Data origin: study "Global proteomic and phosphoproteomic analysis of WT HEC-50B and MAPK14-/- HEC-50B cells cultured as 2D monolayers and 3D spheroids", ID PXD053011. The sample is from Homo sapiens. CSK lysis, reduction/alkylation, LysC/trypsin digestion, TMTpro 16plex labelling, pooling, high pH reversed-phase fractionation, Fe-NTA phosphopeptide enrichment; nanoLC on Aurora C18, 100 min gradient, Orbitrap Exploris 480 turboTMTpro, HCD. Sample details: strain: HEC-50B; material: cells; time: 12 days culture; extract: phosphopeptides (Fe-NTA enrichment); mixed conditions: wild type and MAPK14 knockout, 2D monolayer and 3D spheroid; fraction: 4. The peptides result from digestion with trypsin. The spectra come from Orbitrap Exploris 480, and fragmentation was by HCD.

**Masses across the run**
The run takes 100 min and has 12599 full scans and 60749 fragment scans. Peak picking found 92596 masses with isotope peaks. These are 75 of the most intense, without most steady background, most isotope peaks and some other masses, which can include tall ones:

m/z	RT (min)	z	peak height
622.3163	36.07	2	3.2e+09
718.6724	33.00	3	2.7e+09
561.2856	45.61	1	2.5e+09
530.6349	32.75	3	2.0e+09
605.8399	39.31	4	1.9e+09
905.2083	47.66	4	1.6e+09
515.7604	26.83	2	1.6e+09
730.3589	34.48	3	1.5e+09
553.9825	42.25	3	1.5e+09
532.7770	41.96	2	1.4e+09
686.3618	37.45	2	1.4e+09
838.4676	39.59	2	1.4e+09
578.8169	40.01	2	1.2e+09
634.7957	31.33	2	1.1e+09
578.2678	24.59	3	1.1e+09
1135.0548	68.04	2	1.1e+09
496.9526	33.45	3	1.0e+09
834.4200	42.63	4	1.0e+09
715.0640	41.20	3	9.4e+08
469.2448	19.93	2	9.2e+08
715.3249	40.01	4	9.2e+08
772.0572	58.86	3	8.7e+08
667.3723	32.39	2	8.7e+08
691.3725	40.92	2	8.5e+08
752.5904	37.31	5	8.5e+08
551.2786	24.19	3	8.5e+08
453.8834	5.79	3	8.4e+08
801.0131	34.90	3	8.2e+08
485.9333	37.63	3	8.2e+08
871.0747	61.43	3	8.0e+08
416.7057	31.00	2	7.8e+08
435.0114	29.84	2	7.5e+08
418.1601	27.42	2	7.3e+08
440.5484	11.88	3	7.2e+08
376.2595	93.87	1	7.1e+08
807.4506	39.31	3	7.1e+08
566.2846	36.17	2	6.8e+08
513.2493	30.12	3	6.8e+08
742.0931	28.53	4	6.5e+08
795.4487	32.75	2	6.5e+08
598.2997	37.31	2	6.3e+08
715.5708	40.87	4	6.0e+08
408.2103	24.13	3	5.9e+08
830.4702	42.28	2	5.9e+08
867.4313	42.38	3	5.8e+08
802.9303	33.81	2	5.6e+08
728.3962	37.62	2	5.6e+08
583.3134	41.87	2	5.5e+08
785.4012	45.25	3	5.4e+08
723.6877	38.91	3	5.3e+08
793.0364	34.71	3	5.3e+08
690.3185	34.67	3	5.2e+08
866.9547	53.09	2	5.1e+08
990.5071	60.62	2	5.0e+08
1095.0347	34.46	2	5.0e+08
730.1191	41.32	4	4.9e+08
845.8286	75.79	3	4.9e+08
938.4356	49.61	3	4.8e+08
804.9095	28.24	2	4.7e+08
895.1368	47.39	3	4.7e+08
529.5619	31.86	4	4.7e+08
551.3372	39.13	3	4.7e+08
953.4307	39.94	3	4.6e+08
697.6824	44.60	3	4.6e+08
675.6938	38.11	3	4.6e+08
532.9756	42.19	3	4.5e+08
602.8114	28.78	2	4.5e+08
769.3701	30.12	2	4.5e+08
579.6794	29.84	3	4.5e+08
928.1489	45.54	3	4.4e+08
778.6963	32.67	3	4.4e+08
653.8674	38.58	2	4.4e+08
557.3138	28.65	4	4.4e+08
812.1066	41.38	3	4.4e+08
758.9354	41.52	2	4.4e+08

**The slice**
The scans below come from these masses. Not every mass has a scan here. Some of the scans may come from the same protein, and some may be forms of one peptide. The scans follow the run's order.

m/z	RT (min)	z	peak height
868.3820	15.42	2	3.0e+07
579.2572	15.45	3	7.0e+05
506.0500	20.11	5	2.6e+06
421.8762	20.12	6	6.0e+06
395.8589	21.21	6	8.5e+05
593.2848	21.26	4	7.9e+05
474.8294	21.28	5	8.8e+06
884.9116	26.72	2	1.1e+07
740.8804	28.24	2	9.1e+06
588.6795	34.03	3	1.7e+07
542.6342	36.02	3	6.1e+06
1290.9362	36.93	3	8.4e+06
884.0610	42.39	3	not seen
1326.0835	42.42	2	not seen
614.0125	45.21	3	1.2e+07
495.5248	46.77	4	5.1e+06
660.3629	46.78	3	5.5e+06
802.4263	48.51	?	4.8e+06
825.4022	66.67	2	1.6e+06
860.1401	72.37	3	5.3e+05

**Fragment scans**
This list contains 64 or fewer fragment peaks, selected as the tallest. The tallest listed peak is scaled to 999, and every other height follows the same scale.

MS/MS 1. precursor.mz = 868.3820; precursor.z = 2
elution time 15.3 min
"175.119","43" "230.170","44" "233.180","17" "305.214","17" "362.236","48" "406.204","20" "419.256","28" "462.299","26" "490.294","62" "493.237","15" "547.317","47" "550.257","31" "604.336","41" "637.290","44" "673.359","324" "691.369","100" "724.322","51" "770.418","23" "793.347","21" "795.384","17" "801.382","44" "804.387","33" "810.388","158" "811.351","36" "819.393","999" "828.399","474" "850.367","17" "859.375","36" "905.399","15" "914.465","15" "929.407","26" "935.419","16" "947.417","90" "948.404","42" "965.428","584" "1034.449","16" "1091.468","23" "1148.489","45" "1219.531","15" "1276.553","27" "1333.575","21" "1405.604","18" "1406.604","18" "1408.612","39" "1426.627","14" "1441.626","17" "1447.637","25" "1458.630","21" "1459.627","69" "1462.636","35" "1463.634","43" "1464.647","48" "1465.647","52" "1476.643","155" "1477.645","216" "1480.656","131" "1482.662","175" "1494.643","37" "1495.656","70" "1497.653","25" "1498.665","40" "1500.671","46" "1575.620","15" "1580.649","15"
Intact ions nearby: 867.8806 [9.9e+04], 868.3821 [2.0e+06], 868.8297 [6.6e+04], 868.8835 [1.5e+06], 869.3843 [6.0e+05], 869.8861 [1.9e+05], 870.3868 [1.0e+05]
Likeliest peptide: (+304.21)-GGAGGS(+79.97)PGSSSGSGSSR, 0.98
Labelled peaks:
819.393 → prec-H3PO4++
965.428 → y11
673.359 → b6-H3PO4
947.417 → y11-H2O
490.294 → b3
724.322 → y8
362.236 → b1
547.317 → b4
1148.489 → y14-H3PO4
637.290 → y7
175.119 → y1
948.404 → y11-NH3
604.336 → b5
811.351 → y9
859.375 → prec-H2O++
550.257 → y6
419.256 → b2
1276.553 → y16-H3PO4
462.299 → a3
1091.468 → y13-H3PO4
770.418 → b7-H3PO4
793.347 → y9-H2O
406.204 → y4
305.214 → whole tag
1034.449 → y12-H3PO4
914.465 → b9-H3PO4
1219.531 → y15-H3PO4
493.237 → y5

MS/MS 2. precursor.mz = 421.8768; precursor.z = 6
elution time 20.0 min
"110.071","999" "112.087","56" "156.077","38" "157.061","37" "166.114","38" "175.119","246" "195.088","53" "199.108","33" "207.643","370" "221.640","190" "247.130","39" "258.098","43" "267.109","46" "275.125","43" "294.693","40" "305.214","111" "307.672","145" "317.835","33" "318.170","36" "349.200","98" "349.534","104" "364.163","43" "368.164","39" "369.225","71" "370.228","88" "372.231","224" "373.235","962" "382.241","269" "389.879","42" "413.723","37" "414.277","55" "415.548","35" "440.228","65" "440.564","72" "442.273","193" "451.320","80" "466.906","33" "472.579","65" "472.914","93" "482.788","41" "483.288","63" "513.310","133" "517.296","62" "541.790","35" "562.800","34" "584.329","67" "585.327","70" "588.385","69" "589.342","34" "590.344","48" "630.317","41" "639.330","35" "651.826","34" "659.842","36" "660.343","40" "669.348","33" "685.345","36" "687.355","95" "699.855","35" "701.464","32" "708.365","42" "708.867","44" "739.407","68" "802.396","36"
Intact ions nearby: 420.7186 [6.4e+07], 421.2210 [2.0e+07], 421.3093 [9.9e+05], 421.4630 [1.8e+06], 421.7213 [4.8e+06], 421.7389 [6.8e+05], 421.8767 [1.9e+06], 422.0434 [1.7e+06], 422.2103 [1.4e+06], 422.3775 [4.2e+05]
Likeliest peptide: (+304.21)-HAPEHHPGHGDRLS(+79.97)PGERR, 0.99
Labelled peaks:
110.071 → Imm-H
175.119 → y1
442.273 → b1
221.640 → b1++
307.672 → y5++
513.310 → b2
305.214 → whole tag
739.407 → b4
440.228 → internal-PGER
112.087 → Imm-R-NH3
414.277 → a1
708.867 → y13-H3PO4++ isotope
364.163 → internal-PEH
708.365 → y13-H3PO4++
660.343 → y12-H3PO4++ isotope
166.114 → y2++
659.842 → y12-H3PO4++
562.800 → y10-H3PO4++

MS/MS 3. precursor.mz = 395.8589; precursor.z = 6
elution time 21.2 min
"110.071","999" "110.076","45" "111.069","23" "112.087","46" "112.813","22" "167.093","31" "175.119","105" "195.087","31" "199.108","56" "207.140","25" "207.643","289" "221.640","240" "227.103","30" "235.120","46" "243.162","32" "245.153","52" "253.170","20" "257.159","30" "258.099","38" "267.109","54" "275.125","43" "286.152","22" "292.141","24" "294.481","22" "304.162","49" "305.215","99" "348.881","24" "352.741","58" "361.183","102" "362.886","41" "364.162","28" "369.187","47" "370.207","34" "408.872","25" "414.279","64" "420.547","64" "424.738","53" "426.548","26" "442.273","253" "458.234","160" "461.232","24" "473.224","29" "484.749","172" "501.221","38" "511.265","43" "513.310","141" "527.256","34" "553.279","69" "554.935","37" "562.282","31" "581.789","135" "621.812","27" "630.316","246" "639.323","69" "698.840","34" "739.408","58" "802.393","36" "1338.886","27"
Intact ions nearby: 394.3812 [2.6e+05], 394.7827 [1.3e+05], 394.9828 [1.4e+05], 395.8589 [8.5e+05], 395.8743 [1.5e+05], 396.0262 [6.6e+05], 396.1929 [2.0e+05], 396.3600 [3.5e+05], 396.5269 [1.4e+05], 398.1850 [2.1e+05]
Relative to scan 2, this peptide measures about 156.11 Da lighter. Recurring here: scan 2's b1, b1++, b2, b4 and y1.
Likeliest peptide: (+304.21)-HAPEHHPGHGDRLS(+79.97)PGER, 0.99
Labelled peaks:
110.071 → Imm-H
442.273 → b1
630.316 → y12-H3PO4++
221.640 → b1++
484.749 → y9-H3PO4++
458.234 → y4
513.310 → b2
581.789 → y11-H3PO4++
175.119 → y1
361.183 → y3
305.215 → whole tag
553.279 → y10-H3PO4++
414.279 → a1
739.408 → b4
199.108 → internal-PE-CO
267.109 → internal-EH
304.162 → y2
235.120 → internal-HP
112.087 → Imm-R-NH3
275.125 → internal-HH
501.221 → internal-PEHH
370.207 → b4++
527.256 → y5-H3PO4
698.840 → y13-H3PO4++
195.087 → internal-GH
167.093 → internal-GH-CO
227.103 → internal-PE
257.159 → b2++
364.162 → internal-PEH
292.141 → internal-HPG
286.152 → y2-H2O

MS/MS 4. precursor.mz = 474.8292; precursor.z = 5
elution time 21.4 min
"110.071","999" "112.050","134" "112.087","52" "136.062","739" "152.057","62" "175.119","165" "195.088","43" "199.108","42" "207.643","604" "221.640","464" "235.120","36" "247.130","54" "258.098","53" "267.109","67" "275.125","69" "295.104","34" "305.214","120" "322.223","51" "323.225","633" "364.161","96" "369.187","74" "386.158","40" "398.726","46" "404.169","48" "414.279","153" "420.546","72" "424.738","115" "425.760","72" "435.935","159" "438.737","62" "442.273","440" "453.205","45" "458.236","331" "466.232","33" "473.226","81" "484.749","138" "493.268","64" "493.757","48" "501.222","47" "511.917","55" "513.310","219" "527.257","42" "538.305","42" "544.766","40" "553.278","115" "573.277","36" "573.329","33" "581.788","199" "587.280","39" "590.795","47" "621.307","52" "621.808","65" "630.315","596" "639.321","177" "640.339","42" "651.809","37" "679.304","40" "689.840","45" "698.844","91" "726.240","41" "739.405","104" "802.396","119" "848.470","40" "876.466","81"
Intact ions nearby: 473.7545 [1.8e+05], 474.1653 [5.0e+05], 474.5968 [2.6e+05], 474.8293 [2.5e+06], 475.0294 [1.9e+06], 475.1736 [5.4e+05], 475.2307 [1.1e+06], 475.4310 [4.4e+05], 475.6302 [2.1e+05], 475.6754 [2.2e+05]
Same neutral mass as scan 3, in a different charge state and at about the same time. Recurring here: scan 3's b1, b1++, b2, b4, y1 and y4.
Likeliest peptide: (+304.21)-HAPEHHPGHGDRLS(+79.97)PGER, 0.99
Labelled peaks:
110.071 → Imm-H
630.315 → y12-H3PO4++
221.640 → b1++
442.273 → b1
458.236 → y4
513.310 → b2
581.788 → y11-H3PO4++
175.119 → y1
414.279 → a1
484.749 → y9-H3PO4++
305.214 → whole tag
553.278 → y10-H3PO4++
739.405 → b4
364.161 → internal-PEH
698.844 → y13-H3PO4++
876.466 → b5
275.125 → internal-HH
267.109 → internal-EH
438.737 → b5++
247.130 → internal-HH-CO
112.087 → Imm-R-NH3
404.169 → internal-EHH
501.222 → internal-PEHH
398.726 → y7-H3PO4++
453.205 → y12+++
195.088 → internal-GH
527.257 → y5-H3PO4
640.339 → y6-H3PO4
679.304 → y12++
386.158 → internal-EHH-H2O
848.470 → a5
235.120 → internal-HP

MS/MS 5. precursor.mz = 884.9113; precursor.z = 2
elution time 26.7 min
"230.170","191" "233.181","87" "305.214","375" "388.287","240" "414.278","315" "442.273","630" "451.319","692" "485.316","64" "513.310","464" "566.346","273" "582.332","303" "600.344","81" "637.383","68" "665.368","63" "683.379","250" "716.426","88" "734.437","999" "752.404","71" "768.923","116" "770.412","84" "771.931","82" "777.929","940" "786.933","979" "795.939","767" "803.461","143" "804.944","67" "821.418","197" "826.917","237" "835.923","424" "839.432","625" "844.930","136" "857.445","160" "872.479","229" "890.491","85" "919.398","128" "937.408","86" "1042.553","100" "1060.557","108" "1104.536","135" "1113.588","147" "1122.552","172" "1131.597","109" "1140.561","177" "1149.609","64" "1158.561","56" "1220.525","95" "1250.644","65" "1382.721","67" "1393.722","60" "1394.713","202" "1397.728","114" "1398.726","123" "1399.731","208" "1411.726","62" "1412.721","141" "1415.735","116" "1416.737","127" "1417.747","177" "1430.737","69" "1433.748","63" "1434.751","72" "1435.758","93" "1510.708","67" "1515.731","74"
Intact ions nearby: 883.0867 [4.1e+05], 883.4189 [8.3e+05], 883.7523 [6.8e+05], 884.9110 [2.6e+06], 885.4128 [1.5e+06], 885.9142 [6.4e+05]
Likeliest peptide: (+304.21)-HAST(+79.97)SS(+79.97)PADK(+304.21), 0.60; or (+304.21)-HASTS(+79.97)S(+79.97)PADK(+304.21), 0.20; or (+304.21)-HAS(+79.97)TSS(+79.97)PADK(+304.21), 0.15
The fragments leave the site open.
Labelled peaks for the leading candidate:
734.437 → y4
451.319 → y1
442.273 → b1
513.310 → b2
835.923 → prec-H3PO4++
305.214 → whole tag
414.278 → a1
582.332 → b3-H2O
566.346 → y2
683.379 → b4-H3PO4
803.461 → y5-H3PO4
1220.525 → b9-H3PO4
716.426 → y4-H2O
937.408 → b6-H3PO4
890.491 → y6-H3PO4
770.412 → b5-H3PO4
600.344 → b3
637.383 → y3
485.316 → a2

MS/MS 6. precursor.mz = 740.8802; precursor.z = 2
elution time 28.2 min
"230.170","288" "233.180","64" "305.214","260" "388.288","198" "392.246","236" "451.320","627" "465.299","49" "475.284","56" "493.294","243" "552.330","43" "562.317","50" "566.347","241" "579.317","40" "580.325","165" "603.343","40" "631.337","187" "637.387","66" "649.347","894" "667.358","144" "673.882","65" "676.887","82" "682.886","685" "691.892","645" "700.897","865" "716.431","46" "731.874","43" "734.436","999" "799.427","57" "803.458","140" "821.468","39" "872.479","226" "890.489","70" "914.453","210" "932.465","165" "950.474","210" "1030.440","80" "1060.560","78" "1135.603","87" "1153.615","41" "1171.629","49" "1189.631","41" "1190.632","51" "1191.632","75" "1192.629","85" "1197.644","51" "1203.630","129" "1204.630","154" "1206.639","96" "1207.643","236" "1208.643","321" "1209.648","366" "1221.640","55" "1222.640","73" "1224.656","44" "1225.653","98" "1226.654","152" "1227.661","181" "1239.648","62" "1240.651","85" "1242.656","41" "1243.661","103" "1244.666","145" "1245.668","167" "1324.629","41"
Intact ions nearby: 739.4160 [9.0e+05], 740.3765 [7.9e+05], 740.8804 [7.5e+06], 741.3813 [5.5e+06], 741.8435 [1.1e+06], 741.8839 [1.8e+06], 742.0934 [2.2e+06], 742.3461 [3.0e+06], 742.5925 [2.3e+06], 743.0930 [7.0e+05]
Likeliest peptide: (+304.21)-STSS(+79.97)PADK(+304.21), 0.98
Labelled peaks:
734.436 → y4
649.347 → b4-H3PO4
691.892 → prec-H3PO4++
451.320 → y1
305.214 → whole tag
493.294 → b2
566.347 → y2
392.246 → b1
932.465 → b7-H3PO4
580.325 → b3
803.458 → y5-H3PO4
1030.440 → b7
890.489 → y6-H3PO4
637.387 → y3
475.284 → b2-H2O
562.317 → b3-H2O
465.299 → a2
716.431 → y4-H2O
552.330 → a3
731.874 → prec-H2O++

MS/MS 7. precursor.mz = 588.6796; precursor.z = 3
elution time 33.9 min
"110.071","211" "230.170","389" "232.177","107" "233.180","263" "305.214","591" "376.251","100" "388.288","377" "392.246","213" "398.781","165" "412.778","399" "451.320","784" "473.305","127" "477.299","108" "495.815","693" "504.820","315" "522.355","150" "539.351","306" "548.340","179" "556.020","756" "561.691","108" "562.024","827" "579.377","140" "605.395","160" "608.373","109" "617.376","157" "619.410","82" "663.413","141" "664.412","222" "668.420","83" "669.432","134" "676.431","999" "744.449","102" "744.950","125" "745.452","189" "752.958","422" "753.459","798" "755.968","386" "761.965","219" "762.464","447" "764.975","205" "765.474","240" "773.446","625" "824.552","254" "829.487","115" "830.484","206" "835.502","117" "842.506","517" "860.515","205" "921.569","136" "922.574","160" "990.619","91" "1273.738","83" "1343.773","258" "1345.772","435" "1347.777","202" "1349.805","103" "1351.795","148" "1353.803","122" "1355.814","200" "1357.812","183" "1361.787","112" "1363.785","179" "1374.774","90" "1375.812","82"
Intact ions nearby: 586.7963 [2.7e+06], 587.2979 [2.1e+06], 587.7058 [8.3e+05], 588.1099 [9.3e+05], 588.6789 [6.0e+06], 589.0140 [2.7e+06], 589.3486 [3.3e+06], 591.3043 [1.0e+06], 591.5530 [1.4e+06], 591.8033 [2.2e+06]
Likeliest peptide: (+304.21)-SK(+304.21)PS(+79.97)PQK(+304.21), 0.99
Labelled peaks:
676.431 → y3
451.320 → y1
556.020 → prec-H3PO4+++
495.815 → b4-H3PO4++
305.214 → whole tag
842.506 → y5-H3PO4
412.778 → b2++
824.552 → b2
392.246 → b1
745.452 → y4-H3PO4
579.377 → y2
608.373 → b6-H3PO4++
990.619 → b4-H3PO4

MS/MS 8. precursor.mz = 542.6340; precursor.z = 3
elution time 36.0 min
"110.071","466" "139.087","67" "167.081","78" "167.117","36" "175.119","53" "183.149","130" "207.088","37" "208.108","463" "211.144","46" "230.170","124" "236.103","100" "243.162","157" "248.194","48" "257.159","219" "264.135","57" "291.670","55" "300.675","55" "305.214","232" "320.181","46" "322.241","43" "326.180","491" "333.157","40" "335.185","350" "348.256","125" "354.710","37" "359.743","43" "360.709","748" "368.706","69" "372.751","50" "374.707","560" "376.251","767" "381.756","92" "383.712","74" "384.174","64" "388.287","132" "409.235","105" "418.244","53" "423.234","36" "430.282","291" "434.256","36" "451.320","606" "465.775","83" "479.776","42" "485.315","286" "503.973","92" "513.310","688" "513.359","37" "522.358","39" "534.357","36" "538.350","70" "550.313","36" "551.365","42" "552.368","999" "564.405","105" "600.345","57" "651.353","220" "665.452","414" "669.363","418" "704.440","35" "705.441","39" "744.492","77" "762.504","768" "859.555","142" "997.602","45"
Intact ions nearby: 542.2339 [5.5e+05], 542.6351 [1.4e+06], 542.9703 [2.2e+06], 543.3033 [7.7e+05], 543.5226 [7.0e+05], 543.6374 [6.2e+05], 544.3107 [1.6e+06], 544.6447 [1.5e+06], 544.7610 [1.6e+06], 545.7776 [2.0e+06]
Likeliest peptide: (+304.21)-AHSS(+79.97)PPLTK(+304.21), 0.98
Labelled peaks:
552.368 → y2
762.504 → y4
376.251 → b1
513.310 → b2
451.320 → y1
110.071 → Imm-H
669.363 → b4-H3PO4
665.452 → y3
335.185 → b4-H3PO4++
430.282 → y5++
485.315 → a2
305.214 → whole tag
257.159 → b2++
859.555 → y5
183.149 → internal-PL-CO
348.256 → a1
381.756 → y4++
744.492 → y4-H2O
383.712 → b5-H3PO4++
384.174 → b4++
600.345 → b3
300.675 → b3++
291.670 → b3-H2O++
372.751 → y4-H2O++
211.144 → internal-PL
534.357 → y2-H2O

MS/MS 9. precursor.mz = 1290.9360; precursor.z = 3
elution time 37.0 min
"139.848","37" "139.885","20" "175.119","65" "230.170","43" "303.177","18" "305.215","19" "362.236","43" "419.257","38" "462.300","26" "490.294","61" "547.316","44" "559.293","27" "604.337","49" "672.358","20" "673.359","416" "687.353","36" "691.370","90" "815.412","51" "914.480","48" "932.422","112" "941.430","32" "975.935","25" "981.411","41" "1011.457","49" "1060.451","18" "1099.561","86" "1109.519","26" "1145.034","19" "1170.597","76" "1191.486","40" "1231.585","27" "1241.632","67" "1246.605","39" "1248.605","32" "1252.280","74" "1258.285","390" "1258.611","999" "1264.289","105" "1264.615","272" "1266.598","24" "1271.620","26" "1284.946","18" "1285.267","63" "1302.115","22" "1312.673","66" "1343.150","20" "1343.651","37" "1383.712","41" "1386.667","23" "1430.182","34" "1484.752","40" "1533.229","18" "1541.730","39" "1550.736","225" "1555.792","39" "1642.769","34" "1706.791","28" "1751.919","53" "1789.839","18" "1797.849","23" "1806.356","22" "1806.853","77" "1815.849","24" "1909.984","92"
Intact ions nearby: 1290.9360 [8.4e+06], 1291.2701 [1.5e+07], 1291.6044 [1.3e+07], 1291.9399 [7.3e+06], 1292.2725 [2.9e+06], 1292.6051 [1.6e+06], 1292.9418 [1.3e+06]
Against scan 1, the neutral mass is about 2135.04 Da heavier. The peaks in common include scan 1's b1, b2, b3, b4, b5 and y1.
Likeliest peptide: (+304.21)-GGAGGS(+79.97)PGSSSGSGSSREDSAPVATAAAAGQVQQQQQR, 0.60; or (+304.21)-GGAGGSPGS(+79.97)SSGSGSSREDSAPVATAAAAGQVQQQQQR, 0.25; or (+304.21)-GGAGGSPGSS(+79.97)SGSGSSREDSAPVATAAAAGQVQQQQQR, 0.10
The fragments leave the site open.
Labelled peaks for the leading candidate:
1258.611 → prec-H3PO4+++ isotope
673.359 → b6-H3PO4
1258.285 → prec-H3PO4+++
1550.736 → y32++
932.422 → b19-H3PO4++
1909.984 → y19
1099.561 → y9
1170.597 → y10
1241.632 → y11
1312.673 → y12
175.119 → y1
1285.267 → prec-NH3+++
490.294 → b3
1751.919 → y17
815.412 → y6
604.337 → b5
1011.457 → b21-H3PO4++
914.480 → y7
547.316 → b4
362.236 → b1
981.411 → b19++
1383.712 → y13
1484.752 → y14
1541.730 → y32-H2O++
1555.792 → y15
419.257 → b2
1343.651 → y27++ isotope
687.353 → y5
1430.182 → y29++
559.293 → y4
1109.519 → b23-H3PO4++
462.300 → a3
975.935 → b20-H3PO4++
1266.598 → b27-H3PO4++
1386.667 → y28++
1302.115 → b28-H3PO4++
1343.150 → y27++
1145.034 → b24-H3PO4++
305.215 → whole tag
1060.451 → b21++
303.177 → y2

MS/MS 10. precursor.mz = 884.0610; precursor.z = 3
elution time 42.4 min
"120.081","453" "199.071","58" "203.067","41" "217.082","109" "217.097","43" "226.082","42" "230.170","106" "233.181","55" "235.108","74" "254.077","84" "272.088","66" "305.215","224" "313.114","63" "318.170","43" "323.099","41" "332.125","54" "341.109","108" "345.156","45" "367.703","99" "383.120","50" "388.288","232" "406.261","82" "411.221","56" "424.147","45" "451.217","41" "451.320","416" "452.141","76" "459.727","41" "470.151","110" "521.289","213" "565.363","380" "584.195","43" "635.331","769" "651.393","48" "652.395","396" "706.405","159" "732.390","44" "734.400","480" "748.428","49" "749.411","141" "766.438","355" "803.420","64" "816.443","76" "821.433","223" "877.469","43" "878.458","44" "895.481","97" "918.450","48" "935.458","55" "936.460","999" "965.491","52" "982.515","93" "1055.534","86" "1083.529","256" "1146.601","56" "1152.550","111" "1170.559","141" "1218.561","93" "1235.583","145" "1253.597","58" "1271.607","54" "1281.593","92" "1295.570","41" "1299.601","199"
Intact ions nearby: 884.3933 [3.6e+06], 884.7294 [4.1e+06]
Likeliest peptide: (+304.21)-TDNVSDFSESS(+79.97)DSENSNK(+304.21), 0.65; or (+304.21)-TDNVSDFSES(+79.97)SDSENSNK(+304.21), 0.30
The fragments leave the site open.
Labelled peaks for the leading candidate:
936.460 → b6
635.331 → b3
734.400 → b4
120.081 → Imm-F
451.320 → y1
652.395 → y3
565.363 → y2
766.438 → y4
1083.529 → b7
305.215 → whole tag
821.433 → b5
521.289 → b2
1299.601 → b9
706.405 → a4
749.411 → y4-NH3
1170.559 → b8
1152.550 → b8-H2O
217.082 → internal-SE
895.481 → y5
982.515 → y6
1281.593 → b9-H2O
1055.534 → a7
406.261 → b1
235.108 → internal-FS
803.420 → b5-H2O
1253.597 → y9-H3PO4
199.071 → internal-SE-H2O
1271.607 → a9
965.491 → y6-NH3
748.428 → y4-H2O
918.450 → b6-H2O
878.458 → y5-NH3
877.469 → y5-H2O
217.097 → internal-FS-H2O
203.067 → internal-SD

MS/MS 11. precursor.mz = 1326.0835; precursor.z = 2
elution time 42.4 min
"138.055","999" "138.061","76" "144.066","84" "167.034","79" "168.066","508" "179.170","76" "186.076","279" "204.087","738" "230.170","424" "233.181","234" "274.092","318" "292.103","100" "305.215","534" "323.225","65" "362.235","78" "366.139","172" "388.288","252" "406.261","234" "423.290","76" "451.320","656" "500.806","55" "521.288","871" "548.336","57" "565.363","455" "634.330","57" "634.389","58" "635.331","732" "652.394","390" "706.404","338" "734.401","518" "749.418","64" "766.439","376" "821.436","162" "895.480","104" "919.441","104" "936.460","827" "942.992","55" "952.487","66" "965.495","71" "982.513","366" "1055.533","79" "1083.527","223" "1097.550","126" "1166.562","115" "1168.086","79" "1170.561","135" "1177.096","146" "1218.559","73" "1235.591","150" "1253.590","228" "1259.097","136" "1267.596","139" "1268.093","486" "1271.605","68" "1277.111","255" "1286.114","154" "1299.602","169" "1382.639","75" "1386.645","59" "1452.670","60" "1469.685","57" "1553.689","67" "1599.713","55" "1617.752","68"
Likeliest peptide: (+304.21)-TDNVSDFSESS(+79.97)DSENSNK(+304.21) with an M+1 precursor, 0.90; or (+304.21)-TDNVSDFSES(+79.97)SDSENSNK(+304.21) with an M+1 precursor, 0.05
The fragments leave the site open.
Labelled peaks for the leading candidate:
521.288 → b2
936.460 → b6
635.331 → b3
451.320 → y1
305.215 → whole tag
734.401 → b4
565.363 → y2
652.394 → y3
766.439 → y4
982.513 → y6
706.404 → a4
406.261 → b1
1253.590 → y9-H3PO4
1083.527 → b7
1299.602 → b9
821.436 → b5
1170.561 → b8
1166.562 → y8-H3PO4
895.480 → y5
919.441 → b6-NH3
1055.533 → a7
1382.639 → y10-H3PO4
965.495 → y6-NH3
1271.605 → a9
749.418 → y4-NH3
1386.645 → b10
634.389 → y3-H2O
548.336 → y2-NH3

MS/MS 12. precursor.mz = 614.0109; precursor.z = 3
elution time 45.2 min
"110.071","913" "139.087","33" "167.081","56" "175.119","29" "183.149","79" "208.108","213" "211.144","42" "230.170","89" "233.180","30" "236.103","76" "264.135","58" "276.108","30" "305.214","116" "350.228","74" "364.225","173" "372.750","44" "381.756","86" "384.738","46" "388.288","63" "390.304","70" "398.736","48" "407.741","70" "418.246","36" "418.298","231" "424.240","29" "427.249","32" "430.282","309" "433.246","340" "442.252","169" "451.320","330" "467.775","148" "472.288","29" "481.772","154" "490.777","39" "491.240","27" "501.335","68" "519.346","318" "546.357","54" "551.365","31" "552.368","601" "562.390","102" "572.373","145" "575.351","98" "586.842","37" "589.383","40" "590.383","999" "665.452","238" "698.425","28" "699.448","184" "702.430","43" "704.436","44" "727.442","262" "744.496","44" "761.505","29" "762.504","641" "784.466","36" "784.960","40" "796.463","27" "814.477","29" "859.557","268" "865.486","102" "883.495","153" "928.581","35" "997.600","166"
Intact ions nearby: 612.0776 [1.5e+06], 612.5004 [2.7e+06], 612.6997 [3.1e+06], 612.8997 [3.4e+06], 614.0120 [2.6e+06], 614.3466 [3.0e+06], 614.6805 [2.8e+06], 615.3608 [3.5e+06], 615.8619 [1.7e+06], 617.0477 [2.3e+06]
Relative to scan 8, this peptide measures about 214.13 Da heavier. The peaks in common include scan 8's y1, y2, y3, y4, y4++, y5 and y5++. Shifted by that mass, divided by the ion's charge: that scan's b1 to 590.383 (b3 here), b2 to 727.442 (b4 here), b2++ to 364.225 (b4++ here), b3 to 814.477 (b5 here), b3++ to 407.741 (b5++ here).
Likeliest peptide: (+304.21)-ITAHSS(+79.97)PPLTK(+304.21), 0.98
Labelled peaks:
590.383 → b3
110.071 → Imm-H
762.504 → y4
552.368 → y2
451.320 → y1
519.346 → b2
430.282 → y5++
859.557 → y5
727.442 → b4
665.452 → y3
418.298 → b1
699.448 → a4
364.225 → b4++
442.252 → b6-H3PO4++
883.495 → b6-H3PO4
572.373 → b3-H2O
305.214 → whole tag
562.390 → a3
381.756 → y4++
183.149 → internal-PL-CO
407.741 → b5++
390.304 → a1
501.335 → b2-H2O
398.736 → b5-H2O++
372.750 → y4-H2O++
744.496 → y4-H2O
211.144 → internal-PL
490.777 → b7-H3PO4++
928.581 → y6-H3PO4
814.477 → b5
796.463 → b5-H2O
491.240 → b6++

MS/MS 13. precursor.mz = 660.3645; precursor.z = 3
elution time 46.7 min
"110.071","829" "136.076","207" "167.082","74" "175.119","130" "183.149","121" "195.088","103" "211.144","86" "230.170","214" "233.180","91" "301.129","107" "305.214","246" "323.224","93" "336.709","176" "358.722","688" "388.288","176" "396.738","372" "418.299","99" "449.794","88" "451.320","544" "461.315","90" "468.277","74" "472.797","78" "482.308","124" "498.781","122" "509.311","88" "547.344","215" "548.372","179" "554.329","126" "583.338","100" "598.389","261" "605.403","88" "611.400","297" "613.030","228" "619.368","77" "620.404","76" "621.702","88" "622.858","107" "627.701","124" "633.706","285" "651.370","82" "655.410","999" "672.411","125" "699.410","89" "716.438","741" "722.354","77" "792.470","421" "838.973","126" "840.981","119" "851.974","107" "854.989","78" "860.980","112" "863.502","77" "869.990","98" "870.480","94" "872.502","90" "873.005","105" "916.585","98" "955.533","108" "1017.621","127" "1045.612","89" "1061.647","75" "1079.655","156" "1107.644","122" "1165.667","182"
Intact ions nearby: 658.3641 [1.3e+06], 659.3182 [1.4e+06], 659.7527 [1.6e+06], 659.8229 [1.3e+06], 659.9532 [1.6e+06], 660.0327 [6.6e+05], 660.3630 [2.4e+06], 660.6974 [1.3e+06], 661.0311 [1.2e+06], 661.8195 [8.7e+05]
Likeliest peptide: (+304.21)-RATT(+79.97)PLYHGFK(+304.21), 0.95
Labelled peaks:
655.410 → y3
110.071 → Imm-H
716.438 → b4-H3PO4
358.722 → b4-H3PO4++
451.320 → y1
792.470 → y4
396.738 → y4++
598.389 → y2
305.214 → whole tag
136.076 → Imm-Y
1165.667 → y7
627.701 → prec-H3PO4+++
183.149 → internal-PL-CO
955.533 → y5
301.129 → internal-YH
195.088 → internal-HG
583.338 → y7++
461.315 → b1
605.403 → a3
211.144 → internal-PL

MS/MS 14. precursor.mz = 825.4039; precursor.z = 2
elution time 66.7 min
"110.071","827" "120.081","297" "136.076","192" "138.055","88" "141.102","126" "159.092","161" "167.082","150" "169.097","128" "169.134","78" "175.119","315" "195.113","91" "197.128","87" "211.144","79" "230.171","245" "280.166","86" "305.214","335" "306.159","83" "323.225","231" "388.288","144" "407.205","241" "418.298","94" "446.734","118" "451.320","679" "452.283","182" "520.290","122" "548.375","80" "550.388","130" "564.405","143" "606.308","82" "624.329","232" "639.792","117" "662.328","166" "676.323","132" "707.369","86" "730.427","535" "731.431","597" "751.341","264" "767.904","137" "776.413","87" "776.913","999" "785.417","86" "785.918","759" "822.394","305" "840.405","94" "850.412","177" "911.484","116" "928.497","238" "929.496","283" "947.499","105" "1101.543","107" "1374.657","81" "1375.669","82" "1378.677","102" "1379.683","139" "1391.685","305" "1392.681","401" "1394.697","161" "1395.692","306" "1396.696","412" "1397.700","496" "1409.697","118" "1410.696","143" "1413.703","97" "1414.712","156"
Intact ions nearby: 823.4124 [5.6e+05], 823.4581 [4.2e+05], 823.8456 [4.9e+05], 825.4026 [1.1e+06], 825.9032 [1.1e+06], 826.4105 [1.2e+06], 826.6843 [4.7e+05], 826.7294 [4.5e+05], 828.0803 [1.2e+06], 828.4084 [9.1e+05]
Likeliest peptide: (+304.21)-FGDES(+79.97)PLLTMR, 0.99
Labelled peaks:
730.427 → y6
305.214 → whole tag
175.119 → y1
822.394 → b5-H3PO4
120.081 → Imm-F
407.205 → y3
928.497 → y8-H3PO4
624.329 → b3
452.283 → b1
520.290 → y4
776.413 → prec-H3PO4++
306.159 → y2

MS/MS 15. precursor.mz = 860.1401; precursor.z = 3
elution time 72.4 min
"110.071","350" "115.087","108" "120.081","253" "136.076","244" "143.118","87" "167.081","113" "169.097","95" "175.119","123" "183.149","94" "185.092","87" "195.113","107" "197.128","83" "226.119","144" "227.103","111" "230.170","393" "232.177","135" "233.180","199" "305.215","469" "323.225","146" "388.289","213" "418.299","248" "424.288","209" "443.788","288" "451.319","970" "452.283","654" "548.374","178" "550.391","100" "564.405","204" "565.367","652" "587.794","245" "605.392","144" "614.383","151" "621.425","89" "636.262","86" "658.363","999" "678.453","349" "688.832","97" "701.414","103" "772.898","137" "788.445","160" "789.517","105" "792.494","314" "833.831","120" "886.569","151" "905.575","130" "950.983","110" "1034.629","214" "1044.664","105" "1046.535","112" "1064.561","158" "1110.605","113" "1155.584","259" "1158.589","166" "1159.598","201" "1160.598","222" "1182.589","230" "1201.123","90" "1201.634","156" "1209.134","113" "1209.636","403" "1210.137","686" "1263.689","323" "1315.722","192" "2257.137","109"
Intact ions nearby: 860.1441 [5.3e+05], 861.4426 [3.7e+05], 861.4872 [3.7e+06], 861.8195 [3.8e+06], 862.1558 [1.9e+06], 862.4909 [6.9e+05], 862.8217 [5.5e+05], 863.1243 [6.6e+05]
Likeliest peptide: (+304.21)-FLINLEGGDIREESSYK(+304.21), 0.99
Labelled peaks:
658.363 → y8++
451.319 → y1
452.283 → b1
565.367 → b2
305.215 → whole tag
678.453 → b3
1263.689 → b9
792.494 → b4
120.081 → Imm-F
136.076 → Imm-Y
1034.629 → b6
424.288 → a1
1315.722 → y8
788.445 → y4
614.383 → y2
772.898 → y11++
905.575 → b5
1046.535 → y6
950.983 → y14++
701.414 → y3

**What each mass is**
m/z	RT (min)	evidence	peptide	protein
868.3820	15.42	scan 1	(+304.21)-GGAGGS(+79.97)PGSSSGSGSSR	PPP1R14C
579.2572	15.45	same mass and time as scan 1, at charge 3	(+304.21)-GGAGGS(+79.97)PGSSSGSGSSR	PPP1R14C
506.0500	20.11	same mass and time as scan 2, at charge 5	(+304.21)-HAPEHHPGHGDRLS(+79.97)PGERR	USP42
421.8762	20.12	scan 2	(+304.21)-HAPEHHPGHGDRLS(+79.97)PGERR	USP42
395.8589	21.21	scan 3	(+304.21)-HAPEHHPGHGDRLS(+79.97)PGER	USP42
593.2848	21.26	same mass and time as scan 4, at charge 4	(+304.21)-HAPEHHPGHGDRLS(+79.97)PGER	USP42
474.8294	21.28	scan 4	(+304.21)-HAPEHHPGHGDRLS(+79.97)PGER	USP42
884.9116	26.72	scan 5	(+304.21)-HAST(+79.97)SS(+79.97)PADK(+304.21) (site uncertain)	UBR4
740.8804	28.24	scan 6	(+304.21)-STSS(+79.97)PADK(+304.21)	UBR4
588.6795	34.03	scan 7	(+304.21)-SK(+304.21)PS(+79.97)PQK(+304.21)	USP42 (or a close relative)
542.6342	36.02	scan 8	(+304.21)-AHSS(+79.97)PPLTK(+304.21)	JMJD1C
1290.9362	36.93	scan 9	(+304.21)-GGAGGS(+79.97)PGSSSGSGSSREDSAPVATAAAAGQVQQQQQR (site uncertain)	PPP1R14C
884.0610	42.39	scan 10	(+304.21)-TDNVSDFSESS(+79.97)DSENSNK(+304.21) (site uncertain)	JMJD1C
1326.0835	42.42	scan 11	(+304.21)-TDNVSDFSESS(+79.97)DSENSNK(+304.21) with an M+1 precursor (site uncertain)	JMJD1C
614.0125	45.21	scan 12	(+304.21)-ITAHSS(+79.97)PPLTK(+304.21)	JMJD1C
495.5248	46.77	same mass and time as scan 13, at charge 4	(+304.21)-RATT(+79.97)PLYHGFK(+304.21)	UBR4
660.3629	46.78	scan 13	(+304.21)-RATT(+79.97)PLYHGFK(+304.21)	UBR4
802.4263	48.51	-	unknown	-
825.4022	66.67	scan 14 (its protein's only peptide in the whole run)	(+304.21)-FGDES(+79.97)PLLTMR	BTBD7 (rests on one peptide)
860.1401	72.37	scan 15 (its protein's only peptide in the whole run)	(+304.21)-FLINLEGGDIREESSYK(+304.21)	IARS2 (rests on one peptide)

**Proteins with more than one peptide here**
- Scans 1 and 9: 2 peptides of Protein phosphatase 1 regulatory subunit 14C (PPP1R14C, Q8TAE6). These scans cover residues 28-65 of its 165 residues.
- Scans 2, 3, 4 and 7: 3 peptides of Ubiquitin carboxyl-terminal hydrolase 42 (USP42, Q9H9J4). These scans cover residues 72-78 and 994-1012 of its 1324 residues. 1 of the peptides could also come from a close relative.
- Scans 5, 6 and 13: 3 peptides of E3 ubiquitin-protein ligase UBR4 (UBR4, Q5T4S7). These scans cover residues 902-912 and 1758-1767 of its 5183 residues.
- Scans 8, 10, 11 and 12: 3 peptides of Probable JmjC domain-containing histone demethylation protein 2C (JMJD1C, Q15652). These scans cover residues 369-386 and 938-948 of its 2540 residues.